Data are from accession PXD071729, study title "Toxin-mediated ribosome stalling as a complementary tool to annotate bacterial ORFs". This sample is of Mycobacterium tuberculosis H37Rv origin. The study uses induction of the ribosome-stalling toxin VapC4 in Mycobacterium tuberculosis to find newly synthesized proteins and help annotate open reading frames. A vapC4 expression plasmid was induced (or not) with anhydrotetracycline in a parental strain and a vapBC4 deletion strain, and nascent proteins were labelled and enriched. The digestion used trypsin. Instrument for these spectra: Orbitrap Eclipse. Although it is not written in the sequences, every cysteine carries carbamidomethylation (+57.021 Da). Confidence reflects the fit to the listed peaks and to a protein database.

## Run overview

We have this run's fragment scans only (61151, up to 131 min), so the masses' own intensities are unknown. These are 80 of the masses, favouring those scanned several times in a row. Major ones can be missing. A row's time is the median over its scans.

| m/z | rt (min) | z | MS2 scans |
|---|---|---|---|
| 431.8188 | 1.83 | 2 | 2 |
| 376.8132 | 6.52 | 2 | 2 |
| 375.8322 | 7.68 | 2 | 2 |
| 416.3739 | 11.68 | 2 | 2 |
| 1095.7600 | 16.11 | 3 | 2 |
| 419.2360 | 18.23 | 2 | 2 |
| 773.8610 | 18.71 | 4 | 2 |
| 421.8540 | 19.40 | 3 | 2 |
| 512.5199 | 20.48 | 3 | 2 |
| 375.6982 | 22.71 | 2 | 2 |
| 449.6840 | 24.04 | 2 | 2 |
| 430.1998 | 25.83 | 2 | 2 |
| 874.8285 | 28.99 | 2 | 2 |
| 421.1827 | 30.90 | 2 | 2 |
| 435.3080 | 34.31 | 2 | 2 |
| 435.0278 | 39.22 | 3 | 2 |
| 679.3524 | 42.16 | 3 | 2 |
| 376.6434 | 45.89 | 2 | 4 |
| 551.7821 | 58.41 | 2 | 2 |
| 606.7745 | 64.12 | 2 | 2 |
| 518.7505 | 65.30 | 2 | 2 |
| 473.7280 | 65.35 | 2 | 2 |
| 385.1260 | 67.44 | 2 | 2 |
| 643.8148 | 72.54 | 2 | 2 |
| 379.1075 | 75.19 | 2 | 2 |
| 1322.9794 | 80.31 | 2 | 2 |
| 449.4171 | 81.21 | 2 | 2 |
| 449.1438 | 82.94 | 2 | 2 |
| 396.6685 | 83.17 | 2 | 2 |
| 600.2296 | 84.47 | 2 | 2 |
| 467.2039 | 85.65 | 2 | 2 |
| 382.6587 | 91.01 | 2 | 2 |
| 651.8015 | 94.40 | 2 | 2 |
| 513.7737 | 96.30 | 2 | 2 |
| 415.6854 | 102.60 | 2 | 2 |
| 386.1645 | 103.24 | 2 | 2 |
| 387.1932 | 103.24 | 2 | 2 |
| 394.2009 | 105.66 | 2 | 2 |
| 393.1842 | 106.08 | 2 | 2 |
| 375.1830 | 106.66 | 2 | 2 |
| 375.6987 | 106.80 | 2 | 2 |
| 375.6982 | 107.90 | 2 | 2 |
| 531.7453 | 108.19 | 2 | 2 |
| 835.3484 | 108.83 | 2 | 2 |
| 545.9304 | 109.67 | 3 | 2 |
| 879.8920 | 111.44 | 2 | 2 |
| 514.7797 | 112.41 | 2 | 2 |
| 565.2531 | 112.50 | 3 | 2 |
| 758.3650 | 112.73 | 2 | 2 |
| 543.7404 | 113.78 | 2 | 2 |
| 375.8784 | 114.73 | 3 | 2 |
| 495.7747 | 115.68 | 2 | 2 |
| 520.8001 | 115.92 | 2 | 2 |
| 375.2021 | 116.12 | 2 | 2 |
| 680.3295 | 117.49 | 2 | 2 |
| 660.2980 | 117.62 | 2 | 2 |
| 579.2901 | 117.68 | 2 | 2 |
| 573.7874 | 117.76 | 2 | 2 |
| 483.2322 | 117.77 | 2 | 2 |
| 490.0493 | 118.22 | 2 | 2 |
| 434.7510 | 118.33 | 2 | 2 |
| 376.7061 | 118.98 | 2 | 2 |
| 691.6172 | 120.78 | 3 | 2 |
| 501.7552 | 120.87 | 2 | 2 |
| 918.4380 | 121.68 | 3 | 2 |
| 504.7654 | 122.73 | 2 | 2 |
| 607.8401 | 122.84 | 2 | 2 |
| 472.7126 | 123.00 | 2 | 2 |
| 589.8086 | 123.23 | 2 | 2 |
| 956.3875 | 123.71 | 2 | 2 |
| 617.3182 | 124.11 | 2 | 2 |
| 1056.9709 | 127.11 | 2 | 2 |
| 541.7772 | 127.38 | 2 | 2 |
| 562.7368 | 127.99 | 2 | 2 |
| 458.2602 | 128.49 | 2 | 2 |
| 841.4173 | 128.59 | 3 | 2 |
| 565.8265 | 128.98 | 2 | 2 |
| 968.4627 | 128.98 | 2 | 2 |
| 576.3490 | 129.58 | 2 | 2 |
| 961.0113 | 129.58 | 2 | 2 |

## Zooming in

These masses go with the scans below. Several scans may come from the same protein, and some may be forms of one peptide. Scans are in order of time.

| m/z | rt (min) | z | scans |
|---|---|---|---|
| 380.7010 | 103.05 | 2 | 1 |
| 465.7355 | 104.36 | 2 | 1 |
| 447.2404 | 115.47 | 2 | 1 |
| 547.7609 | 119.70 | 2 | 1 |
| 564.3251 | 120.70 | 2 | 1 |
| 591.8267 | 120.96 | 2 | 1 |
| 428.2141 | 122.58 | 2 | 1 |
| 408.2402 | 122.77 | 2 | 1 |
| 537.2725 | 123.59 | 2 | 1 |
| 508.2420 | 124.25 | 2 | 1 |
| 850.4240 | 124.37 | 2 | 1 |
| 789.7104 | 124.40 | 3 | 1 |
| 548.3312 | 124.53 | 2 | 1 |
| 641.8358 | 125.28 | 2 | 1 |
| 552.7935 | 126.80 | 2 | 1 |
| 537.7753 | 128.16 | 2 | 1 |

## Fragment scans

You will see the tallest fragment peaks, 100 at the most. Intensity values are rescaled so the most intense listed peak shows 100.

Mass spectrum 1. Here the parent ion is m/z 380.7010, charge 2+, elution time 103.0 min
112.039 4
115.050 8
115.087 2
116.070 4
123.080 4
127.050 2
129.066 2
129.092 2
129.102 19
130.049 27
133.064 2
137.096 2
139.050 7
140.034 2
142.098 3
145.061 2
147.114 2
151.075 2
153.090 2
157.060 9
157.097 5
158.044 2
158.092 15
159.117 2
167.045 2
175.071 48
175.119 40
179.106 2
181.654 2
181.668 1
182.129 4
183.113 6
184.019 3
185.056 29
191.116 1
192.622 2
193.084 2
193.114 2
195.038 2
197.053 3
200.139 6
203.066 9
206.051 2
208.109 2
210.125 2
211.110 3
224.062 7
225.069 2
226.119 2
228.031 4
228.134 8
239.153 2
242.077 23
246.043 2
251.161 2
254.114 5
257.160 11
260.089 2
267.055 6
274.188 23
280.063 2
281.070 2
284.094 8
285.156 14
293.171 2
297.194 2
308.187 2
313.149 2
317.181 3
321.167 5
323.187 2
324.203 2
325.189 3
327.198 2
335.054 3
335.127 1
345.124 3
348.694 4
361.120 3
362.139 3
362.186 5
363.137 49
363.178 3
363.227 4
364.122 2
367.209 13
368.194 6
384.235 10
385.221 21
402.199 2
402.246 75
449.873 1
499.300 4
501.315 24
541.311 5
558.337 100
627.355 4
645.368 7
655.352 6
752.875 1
Identified fragments: 175.119 y1+; 274.188 y2+; 402.246 y3+; 501.315 y4+; 251.161 y4++; 558.337 y5+; 645.368 y6+; 323.187 y6++; 203.066 b2+; 260.089 b3+; 158.092 y1-NH3+; 257.160 y2-NH3+; 384.235 y3-H2O+; 385.221 y3-NH3+; 541.311 y5-NH3+; 627.355 y6-H2O+; 185.056 b2-H2O+; 242.077 b3-H2O+; 175.071 a2+; 127.050 internal SG-H2O; 129.102 internal GV-CO; 145.061 internal SG; 157.097 internal GV; 200.139 internal VQ-CO; 228.134 internal VQ; 285.156 internal GVQ
Possible peptides: {"DSGVQVR": "99%"}

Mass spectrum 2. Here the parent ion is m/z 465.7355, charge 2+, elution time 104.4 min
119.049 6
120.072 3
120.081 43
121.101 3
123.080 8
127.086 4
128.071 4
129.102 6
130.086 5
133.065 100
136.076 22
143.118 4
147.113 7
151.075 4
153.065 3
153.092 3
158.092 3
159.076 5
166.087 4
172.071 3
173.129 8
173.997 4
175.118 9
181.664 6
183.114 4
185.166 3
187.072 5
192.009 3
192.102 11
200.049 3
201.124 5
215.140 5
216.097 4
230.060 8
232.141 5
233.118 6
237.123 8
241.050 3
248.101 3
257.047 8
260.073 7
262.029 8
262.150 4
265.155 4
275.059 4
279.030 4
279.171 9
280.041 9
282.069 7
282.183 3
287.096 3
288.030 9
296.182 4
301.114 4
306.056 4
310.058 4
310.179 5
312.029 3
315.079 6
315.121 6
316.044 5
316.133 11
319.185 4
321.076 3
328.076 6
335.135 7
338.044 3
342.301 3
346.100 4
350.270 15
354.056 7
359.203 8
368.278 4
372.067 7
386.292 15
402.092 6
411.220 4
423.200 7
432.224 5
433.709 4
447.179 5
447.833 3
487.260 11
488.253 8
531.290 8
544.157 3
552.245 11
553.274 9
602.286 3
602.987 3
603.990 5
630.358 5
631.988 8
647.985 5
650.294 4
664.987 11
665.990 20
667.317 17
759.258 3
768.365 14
Identified fragments: 175.118 y1+; 232.141 y2+; 432.224 y4+; 531.290 y5+; 630.358 y6+; 172.071 b2+; 301.114 b3+; 158.092 y1-NH3+
Possible peptides: {"NGEVVAEGR": "90%"}

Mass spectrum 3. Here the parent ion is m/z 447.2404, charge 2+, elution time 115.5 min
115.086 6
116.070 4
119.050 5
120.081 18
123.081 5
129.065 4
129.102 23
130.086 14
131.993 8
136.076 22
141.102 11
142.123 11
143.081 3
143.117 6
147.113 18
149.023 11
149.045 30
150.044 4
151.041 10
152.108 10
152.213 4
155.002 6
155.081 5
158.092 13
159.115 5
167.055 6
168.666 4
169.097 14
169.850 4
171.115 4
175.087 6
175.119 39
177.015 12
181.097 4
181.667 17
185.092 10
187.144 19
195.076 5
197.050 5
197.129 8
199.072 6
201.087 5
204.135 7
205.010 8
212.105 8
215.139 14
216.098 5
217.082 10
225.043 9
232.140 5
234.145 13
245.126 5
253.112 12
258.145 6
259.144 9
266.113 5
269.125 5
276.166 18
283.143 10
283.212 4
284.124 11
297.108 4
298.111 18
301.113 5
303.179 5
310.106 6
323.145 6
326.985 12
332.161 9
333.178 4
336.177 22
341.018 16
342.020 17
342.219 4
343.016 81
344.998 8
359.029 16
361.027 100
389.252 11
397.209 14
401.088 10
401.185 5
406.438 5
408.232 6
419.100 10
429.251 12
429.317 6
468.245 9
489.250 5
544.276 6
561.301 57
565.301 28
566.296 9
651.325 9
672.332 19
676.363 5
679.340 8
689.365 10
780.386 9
Identified fragments: 147.113 y1+; 234.145 y2+; 397.209 y3+; 468.245 y4+; 565.301 y5+; 679.340 y6+; 780.386 y7+; 215.139 b2+; 129.102 y1-H2O+; 130.086 y1-NH3+; 197.129 b2-H2O+; 187.144 a2+; 136.076 imm(Y)
Possible peptides: {"LTNPAYSK": "99%"}

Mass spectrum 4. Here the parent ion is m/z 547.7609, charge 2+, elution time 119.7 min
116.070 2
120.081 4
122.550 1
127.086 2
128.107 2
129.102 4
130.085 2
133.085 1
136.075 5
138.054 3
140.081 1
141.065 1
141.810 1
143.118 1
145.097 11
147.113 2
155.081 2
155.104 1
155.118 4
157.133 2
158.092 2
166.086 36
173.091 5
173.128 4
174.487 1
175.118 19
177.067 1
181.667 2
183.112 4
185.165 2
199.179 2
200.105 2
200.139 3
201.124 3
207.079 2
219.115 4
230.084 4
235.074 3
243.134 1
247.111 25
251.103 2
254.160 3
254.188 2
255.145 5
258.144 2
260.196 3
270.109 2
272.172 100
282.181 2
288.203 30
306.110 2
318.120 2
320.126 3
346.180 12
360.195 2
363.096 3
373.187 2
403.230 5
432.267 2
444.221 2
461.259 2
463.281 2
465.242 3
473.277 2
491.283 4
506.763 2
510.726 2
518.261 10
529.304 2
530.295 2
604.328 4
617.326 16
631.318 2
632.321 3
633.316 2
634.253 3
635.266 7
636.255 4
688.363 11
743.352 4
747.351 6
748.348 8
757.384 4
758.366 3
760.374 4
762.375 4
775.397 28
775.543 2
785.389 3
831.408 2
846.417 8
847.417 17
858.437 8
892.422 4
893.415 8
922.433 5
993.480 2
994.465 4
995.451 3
Identified fragments: 175.118 y1+; 288.203 y2+; 403.230 y3+; 518.261 y4+; 617.326 y5+; 688.363 y6+; 775.397 y7+; 922.433 y8+; 993.480 y9+; 173.091 b2+; 320.126 b3+; 158.092 y1-NH3+; 757.384 y7-H2O+; 758.366 y7-NH3+; 858.437 y8-CH4SO+; 155.081 b2-H2O+; 145.097 a2+; 258.144 internal SAV; 306.110 internal AM[+15.9949]S
Possible peptides: {"TAM[+15.9949]SAVDDLR": "99%"}

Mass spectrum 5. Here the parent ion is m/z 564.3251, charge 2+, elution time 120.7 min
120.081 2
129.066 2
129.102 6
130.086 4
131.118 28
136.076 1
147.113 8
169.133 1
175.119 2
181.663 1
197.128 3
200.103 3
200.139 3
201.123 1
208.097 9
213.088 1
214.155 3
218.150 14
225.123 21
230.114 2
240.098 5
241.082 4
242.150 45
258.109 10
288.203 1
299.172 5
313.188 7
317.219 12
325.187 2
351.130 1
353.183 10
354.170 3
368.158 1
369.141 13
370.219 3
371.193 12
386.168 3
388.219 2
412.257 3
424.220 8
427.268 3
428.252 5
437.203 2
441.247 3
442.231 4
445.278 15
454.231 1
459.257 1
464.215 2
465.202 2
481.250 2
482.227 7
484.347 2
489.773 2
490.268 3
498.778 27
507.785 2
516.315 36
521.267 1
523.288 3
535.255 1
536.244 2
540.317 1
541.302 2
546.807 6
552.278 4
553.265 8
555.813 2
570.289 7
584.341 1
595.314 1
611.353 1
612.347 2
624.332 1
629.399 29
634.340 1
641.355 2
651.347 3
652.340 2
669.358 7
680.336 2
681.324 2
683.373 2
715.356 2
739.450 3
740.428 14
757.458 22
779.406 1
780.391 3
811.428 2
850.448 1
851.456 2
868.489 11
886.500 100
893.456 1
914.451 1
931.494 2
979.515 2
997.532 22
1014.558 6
Identified fragments: 147.113 y1+; 218.150 y2+; 317.219 y3+; 445.278 y4+; 516.315 y5+; 629.399 y6+; 757.458 y7+; 886.500 y8+; 1014.558 y9+; 507.785 y9++; 242.150 b2+; 371.193 b3+; 683.373 b6+; 811.428 b7+; 129.102 y1-H2O+; 130.086 y1-NH3+; 200.139 y2-H2O+; 201.123 y2-NH3+; 427.268 y4-H2O+; 428.252 y4-NH3+; 740.428 y7-NH3+; 868.489 y8-H2O+; 997.532 y9-NH3+; 498.778 y9-H2O++; 225.123 b2-NH3+; 353.183 b3-H2O+; 354.170 b3-NH3+; 482.227 b4-NH3+; 595.314 b5-NH3+; 214.155 a2+; 555.813 prec-NH3++; 200.103 internal AQ; 230.114 internal QE-CO; 240.098 internal QE-H2O; 258.109 internal QE; 299.172 internal AQV; 313.188 internal QLA; 368.158 internal QEQ-H2O; 386.168 internal QEQ; 412.257 internal LAQV; 441.247 internal QLAQ; 442.231 internal EQLA
Possible peptides: {"LQEQLAQVAK": "99%"}

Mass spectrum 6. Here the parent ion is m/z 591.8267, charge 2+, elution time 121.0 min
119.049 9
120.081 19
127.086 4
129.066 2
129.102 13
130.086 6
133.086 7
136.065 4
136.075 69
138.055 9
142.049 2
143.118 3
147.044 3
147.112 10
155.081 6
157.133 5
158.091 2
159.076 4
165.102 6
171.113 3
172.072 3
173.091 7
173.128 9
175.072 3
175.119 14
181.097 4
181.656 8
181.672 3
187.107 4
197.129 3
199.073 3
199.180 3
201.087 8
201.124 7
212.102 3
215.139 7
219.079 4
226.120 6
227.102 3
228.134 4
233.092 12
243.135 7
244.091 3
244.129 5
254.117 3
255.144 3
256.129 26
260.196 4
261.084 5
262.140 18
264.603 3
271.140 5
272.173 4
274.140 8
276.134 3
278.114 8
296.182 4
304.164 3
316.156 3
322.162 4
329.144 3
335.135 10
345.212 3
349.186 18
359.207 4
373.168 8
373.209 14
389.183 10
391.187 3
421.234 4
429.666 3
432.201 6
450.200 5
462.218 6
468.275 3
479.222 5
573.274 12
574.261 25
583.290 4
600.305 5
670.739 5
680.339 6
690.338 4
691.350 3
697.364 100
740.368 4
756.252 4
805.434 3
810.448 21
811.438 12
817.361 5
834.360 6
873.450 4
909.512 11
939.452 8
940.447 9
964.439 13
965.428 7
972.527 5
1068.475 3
Identified fragments: 175.119 y1+; 600.305 y5+; 697.364 y6+; 349.186 y6++; 810.448 y7+; 909.512 y8+; 175.072 b2+; 274.140 b3+; 373.209 b4+; 158.091 y1-NH3+; 583.290 y5-NH3+; 680.339 y6-NH3+; 256.129 b3-H2O+; 345.212 a4+; 329.144 internal EQA
Possible peptides: {"SSVVLPPEQAR": "95%"}

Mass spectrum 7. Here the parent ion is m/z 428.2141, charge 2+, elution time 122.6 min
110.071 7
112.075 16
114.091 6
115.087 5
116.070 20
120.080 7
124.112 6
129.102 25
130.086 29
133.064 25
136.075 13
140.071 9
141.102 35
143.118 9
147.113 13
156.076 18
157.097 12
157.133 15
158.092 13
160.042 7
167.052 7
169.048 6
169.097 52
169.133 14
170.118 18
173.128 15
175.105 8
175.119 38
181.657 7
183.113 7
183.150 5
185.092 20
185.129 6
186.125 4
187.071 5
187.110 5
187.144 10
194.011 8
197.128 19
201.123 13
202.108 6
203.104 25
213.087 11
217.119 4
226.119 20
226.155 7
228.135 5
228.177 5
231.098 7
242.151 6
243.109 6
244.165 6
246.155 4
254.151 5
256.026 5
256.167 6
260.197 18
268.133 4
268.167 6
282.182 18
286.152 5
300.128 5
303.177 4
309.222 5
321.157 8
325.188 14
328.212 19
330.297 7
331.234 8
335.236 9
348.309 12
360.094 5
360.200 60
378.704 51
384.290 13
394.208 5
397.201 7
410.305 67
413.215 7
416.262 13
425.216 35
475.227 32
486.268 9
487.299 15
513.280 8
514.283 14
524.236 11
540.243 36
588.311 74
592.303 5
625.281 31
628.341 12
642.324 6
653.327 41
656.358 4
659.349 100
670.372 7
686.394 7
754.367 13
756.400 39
Identified fragments: 175.119 y1+; 425.216 y3+; 540.243 y4+; 653.327 y5+; 754.367 y6+; 203.104 b2+; 158.092 y1-NH3+; 321.157 y2-NH3+; 185.092 b2-H2O+; 136.075 imm(Y)
Possible peptides: {"TTLDSYR": "99%"}
Probably co-isolated: VPALDGQR/2 at m/z 428.24, with 197.128 b2+; 268.167 b3+; 303.177 y2+; 360.200 y3+; 475.227 y4+; 588.311 y5+; 659.349 y6+; 756.400 y7+

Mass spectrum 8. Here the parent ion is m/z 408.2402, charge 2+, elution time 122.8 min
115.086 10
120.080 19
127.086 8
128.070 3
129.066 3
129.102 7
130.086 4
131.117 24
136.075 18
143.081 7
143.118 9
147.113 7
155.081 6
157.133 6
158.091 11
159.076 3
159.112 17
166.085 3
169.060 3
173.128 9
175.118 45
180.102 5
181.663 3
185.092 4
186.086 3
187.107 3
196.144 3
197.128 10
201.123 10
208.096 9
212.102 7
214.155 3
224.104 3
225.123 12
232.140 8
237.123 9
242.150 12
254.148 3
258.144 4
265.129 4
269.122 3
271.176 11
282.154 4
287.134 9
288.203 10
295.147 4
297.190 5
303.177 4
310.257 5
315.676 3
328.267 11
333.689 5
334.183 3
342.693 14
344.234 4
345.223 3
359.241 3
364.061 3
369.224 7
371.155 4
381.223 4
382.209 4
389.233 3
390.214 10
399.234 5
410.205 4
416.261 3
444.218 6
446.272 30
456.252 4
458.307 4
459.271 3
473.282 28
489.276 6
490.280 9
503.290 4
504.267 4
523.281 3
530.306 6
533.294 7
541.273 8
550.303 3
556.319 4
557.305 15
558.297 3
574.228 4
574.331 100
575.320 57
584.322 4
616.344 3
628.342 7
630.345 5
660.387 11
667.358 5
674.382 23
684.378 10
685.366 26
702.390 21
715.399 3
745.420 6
Identified fragments: 175.118 y1+; 288.203 y2+; 416.261 y3+; 473.282 y4+; 574.331 y5+; 702.390 y6+; 242.150 b2+; 158.091 y1-NH3+; 271.176 y2-NH3+; 456.252 y4-NH3+; 556.319 y5-H2O+; 557.305 y5-NH3+; 684.378 y6-H2O+; 685.366 y6-NH3+; 342.693 y6-H2O++; 225.123 b2-NH3+; 382.209 b4-H2O+; 214.155 a2+; 399.234 prec-H2O++; 269.122 internal QTG-H2O; 287.134 internal QTG
Possible peptides: {"LQTGQLR": "99%"}
Probably co-isolated: AAVESAIR/2 at m/z 408.73, with 143.081 b2+; 359.241 y3+; 446.272 y4+; 674.382 y6+; 745.420 y7+

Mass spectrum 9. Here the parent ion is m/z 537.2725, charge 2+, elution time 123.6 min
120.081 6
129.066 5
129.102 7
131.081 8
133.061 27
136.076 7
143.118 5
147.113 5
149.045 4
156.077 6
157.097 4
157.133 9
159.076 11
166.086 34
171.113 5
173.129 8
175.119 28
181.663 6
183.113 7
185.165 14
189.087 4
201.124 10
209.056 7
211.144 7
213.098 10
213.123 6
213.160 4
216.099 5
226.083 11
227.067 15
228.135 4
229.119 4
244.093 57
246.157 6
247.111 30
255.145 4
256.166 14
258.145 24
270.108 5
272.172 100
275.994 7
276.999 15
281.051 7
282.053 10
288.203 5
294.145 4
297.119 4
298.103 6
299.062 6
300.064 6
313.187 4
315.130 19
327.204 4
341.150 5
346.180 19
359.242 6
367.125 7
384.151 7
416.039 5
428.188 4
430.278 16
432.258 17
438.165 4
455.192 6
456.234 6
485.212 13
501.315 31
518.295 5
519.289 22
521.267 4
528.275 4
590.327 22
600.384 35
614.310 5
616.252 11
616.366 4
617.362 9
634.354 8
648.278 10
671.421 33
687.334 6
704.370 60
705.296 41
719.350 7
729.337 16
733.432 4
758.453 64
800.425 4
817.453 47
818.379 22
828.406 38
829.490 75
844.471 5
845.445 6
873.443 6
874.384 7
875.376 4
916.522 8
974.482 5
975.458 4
Identified fragments: 156.077 y1+; 213.098 y2+; 428.188 y4+; 485.212 y5+; 648.278 y6+; 705.296 y7+; 818.379 y8+; 974.482 y10+; 157.097 b2+; 256.166 b3+; 129.102 a2+; 528.275 prec-H2O++; 136.076 imm(Y)
Possible peptides: {"VGVIGYGSQGH": "90%"}

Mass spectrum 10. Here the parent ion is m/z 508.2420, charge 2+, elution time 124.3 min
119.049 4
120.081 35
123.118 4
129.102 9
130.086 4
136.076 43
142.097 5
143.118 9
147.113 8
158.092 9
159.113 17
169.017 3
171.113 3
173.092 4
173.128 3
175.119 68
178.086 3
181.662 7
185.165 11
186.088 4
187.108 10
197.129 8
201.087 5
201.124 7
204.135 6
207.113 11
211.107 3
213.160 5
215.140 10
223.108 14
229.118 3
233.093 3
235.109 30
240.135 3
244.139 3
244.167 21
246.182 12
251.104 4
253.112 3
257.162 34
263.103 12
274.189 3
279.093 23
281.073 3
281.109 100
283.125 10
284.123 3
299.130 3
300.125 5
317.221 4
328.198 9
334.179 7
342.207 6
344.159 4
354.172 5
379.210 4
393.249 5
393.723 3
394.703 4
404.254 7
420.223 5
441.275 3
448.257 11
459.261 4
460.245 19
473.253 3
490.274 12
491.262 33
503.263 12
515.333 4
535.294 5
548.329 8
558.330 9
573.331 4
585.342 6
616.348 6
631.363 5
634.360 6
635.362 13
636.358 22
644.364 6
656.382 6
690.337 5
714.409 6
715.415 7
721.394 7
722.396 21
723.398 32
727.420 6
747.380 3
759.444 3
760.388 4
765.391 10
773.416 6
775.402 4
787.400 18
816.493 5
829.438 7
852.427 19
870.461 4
Identified fragments: 147.113 y1+; 204.135 y2+; 317.221 y3+; 404.254 y4+; 535.294 y5+; 765.391 y7+; 852.427 y8+; 251.104 b2+; 129.102 y1-H2O+; 130.086 y1-NH3+; 187.108 y2-NH3+; 747.380 y7-H2O+; 233.093 b2-H2O+; 223.108 a2+; 136.076 imm(Y)
Possible peptides: {"YSETMSLGK": "90%"}

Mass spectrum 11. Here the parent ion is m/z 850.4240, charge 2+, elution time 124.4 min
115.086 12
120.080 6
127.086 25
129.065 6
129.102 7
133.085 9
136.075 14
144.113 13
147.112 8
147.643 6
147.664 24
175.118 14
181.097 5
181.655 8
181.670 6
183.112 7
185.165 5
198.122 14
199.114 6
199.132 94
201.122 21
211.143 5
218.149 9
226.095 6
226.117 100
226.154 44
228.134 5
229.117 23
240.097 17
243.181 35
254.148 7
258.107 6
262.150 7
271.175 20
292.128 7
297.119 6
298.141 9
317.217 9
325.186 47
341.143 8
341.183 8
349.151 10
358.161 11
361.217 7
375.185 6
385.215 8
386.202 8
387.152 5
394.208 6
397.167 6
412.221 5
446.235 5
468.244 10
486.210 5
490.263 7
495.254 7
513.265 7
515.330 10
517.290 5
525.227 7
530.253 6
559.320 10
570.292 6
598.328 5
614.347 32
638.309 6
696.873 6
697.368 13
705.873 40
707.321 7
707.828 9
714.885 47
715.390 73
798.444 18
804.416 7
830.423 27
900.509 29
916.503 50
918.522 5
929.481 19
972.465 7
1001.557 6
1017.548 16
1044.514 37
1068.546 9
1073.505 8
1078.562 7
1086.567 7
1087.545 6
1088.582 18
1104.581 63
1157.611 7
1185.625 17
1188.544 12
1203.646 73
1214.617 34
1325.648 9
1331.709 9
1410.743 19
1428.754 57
Identified fragments: 147.112 y1+; 218.149 y2+; 317.217 y3+; 517.290 y5+; 614.347 y6+; 715.390 y7+; 830.423 y8+; 929.481 y9+; 1044.514 y10+; 1157.611 y11+; 1214.617 y12+; 229.117 b2+; 358.161 b3+; 486.210 b4+; 129.102 y1-H2O+; 570.292 y11-H2O++; 1325.648 y13-NH3+; 525.227 b5-H2O+; 638.309 b6-H2O+; 201.122 a2+; 298.141 internal PAE; 468.244 internal PAEVA
Possible peptides: {"VEEQGLDVDTPAEVAK": "99%"}

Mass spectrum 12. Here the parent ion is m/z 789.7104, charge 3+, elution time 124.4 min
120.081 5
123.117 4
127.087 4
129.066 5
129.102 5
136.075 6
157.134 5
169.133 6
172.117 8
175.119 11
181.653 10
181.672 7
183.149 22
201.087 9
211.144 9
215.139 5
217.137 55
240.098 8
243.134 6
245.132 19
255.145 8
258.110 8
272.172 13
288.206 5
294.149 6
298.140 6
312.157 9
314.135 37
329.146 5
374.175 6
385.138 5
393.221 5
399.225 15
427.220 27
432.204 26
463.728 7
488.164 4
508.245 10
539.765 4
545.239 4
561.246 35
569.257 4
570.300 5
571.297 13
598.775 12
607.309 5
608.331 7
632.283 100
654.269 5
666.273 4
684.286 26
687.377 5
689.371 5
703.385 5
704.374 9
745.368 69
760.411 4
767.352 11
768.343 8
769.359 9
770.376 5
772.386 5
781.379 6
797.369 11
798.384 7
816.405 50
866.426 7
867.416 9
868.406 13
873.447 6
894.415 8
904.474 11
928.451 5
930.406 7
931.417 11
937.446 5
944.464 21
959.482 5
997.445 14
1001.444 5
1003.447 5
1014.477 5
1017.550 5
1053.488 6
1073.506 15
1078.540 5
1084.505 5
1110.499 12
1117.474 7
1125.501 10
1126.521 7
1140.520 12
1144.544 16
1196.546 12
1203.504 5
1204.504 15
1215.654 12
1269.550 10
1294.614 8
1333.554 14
Identified fragments: 175.119 y1+; 272.172 y2+; 432.204 y3+; 561.246 y4+; 632.283 y5+; 745.368 y6+; 816.405 y7+; 944.464 y8+; 1073.506 y9+; 1144.544 y10+; 314.135 b3+; 427.220 b4+; 866.426 b8+; 1110.499 b10+; 1294.614 b12+; 255.145 y2-NH3+; 463.728 y8-H2O++; 399.225 a4+; 183.149 internal PI-CO; 201.087 internal AE; 211.144 internal PI; 240.098 internal QE-H2O; 258.110 internal QE; 312.157 internal PVD; 329.146 internal AEQ; 488.164 internal DQED; 569.257 internal PVDQE; 684.286 internal PVDQED
Possible peptides: {"TDPIPVDQEDLAEQAIAECPR": "99%"}
Probably co-isolated: MLESDAYCVDVM[+15.9949]K/2 at m/z 788.84, with 245.132 b2+; 294.149 y2+; 374.175 b3+; 508.245 y4+; 607.309 y5+; 930.406 y7+; 1001.444 y8+; 1203.504 y10+

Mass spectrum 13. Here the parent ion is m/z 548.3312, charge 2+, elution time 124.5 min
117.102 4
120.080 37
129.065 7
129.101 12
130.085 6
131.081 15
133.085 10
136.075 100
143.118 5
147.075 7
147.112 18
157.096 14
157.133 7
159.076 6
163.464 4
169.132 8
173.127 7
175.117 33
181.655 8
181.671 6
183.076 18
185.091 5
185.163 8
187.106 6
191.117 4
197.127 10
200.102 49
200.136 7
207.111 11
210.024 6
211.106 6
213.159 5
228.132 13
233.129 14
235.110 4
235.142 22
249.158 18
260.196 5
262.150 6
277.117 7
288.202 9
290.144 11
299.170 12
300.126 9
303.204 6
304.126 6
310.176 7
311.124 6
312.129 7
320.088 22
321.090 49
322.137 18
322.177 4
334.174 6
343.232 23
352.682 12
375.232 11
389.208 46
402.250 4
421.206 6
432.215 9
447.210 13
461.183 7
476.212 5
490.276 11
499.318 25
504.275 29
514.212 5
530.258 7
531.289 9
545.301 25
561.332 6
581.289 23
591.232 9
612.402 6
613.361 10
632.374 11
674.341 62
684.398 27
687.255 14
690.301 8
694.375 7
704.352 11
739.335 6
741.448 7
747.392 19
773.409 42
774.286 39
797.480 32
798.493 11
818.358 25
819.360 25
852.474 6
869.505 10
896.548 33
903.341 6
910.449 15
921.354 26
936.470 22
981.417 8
Identified fragments: 147.112 y1+; 303.204 y3+; 499.318 y5+; 613.361 y6+; 684.398 y7+; 797.480 y8+; 896.548 y9+; 200.102 b2+; 299.170 b3+; 694.375 b7+; 129.101 y1-H2O+; 130.085 y1-NH3+; 183.076 b2-NH3+
Possible peptides: {"AQVIANPVGVK": "99%"}

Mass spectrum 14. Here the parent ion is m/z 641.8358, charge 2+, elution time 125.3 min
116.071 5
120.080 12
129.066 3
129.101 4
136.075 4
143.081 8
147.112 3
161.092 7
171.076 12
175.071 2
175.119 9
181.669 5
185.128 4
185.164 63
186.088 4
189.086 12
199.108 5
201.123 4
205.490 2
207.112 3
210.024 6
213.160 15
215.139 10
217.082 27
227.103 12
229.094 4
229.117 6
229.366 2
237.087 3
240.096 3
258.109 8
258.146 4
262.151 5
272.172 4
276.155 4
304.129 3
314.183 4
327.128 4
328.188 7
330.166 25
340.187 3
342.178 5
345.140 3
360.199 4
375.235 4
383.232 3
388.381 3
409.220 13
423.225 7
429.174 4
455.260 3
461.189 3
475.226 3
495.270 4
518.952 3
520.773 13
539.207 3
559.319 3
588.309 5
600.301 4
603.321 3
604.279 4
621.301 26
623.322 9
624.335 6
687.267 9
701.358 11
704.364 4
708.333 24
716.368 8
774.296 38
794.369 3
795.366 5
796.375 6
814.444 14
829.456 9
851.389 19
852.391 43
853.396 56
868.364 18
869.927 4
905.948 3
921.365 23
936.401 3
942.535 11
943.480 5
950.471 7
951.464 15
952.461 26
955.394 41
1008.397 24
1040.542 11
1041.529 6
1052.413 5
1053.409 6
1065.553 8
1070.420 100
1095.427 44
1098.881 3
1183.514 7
Identified fragments: 175.119 y1+; 272.172 y2+; 701.358 y6+; 814.444 y7+; 943.480 y8+; 1040.542 y9+; 520.773 y9++; 340.187 b3+; 342.178 y6-H2O++; 215.139 a2+
Possible peptides: {"EIPEITAQEPR": "90%"}
Probably co-isolated: VIDSCSPDSFR/2 at m/z 641.79, with 213.160 b2+; 328.188 b3+; 409.220 y3+; 621.301 y5+; 708.333 y6+; 868.364 y7+; 955.394 y8+; 1070.420 y9+; 1183.514 y10+

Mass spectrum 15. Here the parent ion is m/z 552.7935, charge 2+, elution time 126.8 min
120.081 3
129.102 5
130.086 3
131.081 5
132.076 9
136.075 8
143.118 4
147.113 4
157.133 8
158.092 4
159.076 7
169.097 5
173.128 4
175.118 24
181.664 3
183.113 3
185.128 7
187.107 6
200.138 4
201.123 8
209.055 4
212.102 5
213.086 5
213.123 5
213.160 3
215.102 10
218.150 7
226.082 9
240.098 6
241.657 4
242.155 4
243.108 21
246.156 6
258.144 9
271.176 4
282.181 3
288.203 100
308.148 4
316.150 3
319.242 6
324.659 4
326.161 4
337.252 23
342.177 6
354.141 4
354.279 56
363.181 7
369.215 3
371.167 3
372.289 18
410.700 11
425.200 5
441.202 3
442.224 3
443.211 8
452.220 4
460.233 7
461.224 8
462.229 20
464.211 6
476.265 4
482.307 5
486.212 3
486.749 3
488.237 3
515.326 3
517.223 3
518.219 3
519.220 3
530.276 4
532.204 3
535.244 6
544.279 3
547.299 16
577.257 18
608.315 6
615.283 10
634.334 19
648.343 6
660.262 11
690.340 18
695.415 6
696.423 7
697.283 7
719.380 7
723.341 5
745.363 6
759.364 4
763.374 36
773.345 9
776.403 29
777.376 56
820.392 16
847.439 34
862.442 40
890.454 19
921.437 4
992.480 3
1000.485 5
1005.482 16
Identified fragments: 175.118 y1+; 547.299 y4+; 648.343 y5+; 719.380 y6+; 776.403 y7+; 847.439 y8+; 159.076 b2+; 258.144 b3+; 158.092 y1-NH3+; 530.276 y4-NH3+; 131.081 a2+; 544.279 prec-NH3++; 120.081 imm(F)
Possible peptides: {"SAVAGATPFQR": "99%"}

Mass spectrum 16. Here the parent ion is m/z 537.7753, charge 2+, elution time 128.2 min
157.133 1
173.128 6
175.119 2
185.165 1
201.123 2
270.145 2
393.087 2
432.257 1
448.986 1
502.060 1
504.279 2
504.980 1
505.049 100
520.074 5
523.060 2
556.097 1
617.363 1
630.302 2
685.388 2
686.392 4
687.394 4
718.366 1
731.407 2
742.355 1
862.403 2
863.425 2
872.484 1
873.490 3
Identified fragments: 175.119 y1+; 504.279 y4+; 617.363 y5+; 731.407 y6+
Possible peptides: {"DDLNIDLTR": "90%"}

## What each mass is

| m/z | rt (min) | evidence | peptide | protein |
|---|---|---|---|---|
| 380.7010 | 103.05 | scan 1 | DSGVQVR | ilvC |
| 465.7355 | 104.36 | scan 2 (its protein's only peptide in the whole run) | NGEVVAEGR | hsaE (rests on one peptide) |
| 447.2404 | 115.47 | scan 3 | LTNPAYSK | ggtB |
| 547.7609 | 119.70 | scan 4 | TAM[+15.9949]SAVDDLR | Rv1265 |
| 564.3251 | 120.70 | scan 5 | LQEQLAQVAK | aroG |
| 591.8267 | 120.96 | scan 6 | SSVVLPPEQAR | pks5 |
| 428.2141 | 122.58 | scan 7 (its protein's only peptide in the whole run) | TTLDSYR | Probable peptidase (O07178) (rests on one peptide) |
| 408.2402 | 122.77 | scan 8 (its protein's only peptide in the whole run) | LQTGQLR | Rv3292 (rests on one peptide) |
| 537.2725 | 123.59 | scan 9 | VGVIGYGSQGH | ilvC |
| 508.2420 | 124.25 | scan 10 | YSETMSLGK | Rv2953 |
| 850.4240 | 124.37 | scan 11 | VEEQGLDVDTPAEVAK | ilvC |
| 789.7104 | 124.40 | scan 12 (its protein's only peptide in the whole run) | TDPIPVDQEDLAEQAIAECPR | fdxD (rests on one peptide) |
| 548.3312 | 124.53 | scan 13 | AQVIANPVGVK | aroG |
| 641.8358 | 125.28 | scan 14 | EIPEITAQEPR | pks5 |
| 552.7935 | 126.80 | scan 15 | SAVAGATPFQR | kstR |
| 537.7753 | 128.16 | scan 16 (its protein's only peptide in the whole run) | DDLNIDLTR | mbtL (rests on one peptide) |

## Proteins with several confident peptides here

- Scans 1, 9 and 11: 3 peptides of Ketol-acid reductoisomerase (NADP(+)) (ilvC, P9WKJ7). These scans cover residues 21-31, 39-45 and 58-73 of its 337 residues.
- Scans 5 and 13: 2 peptides of Phospho-2-dehydro-3-deoxyheptonate aldolase AroG (aroG, O53512). These scans cover residues 67-76 and 296-306 of its 462 residues.
- Scans 6 and 14: 2 peptides of Mycocerosic acid synthase-like polyketide synthase (pks5, O53901). These scans cover residues 1310-1320 and 1749-1759 of its 2108 residues.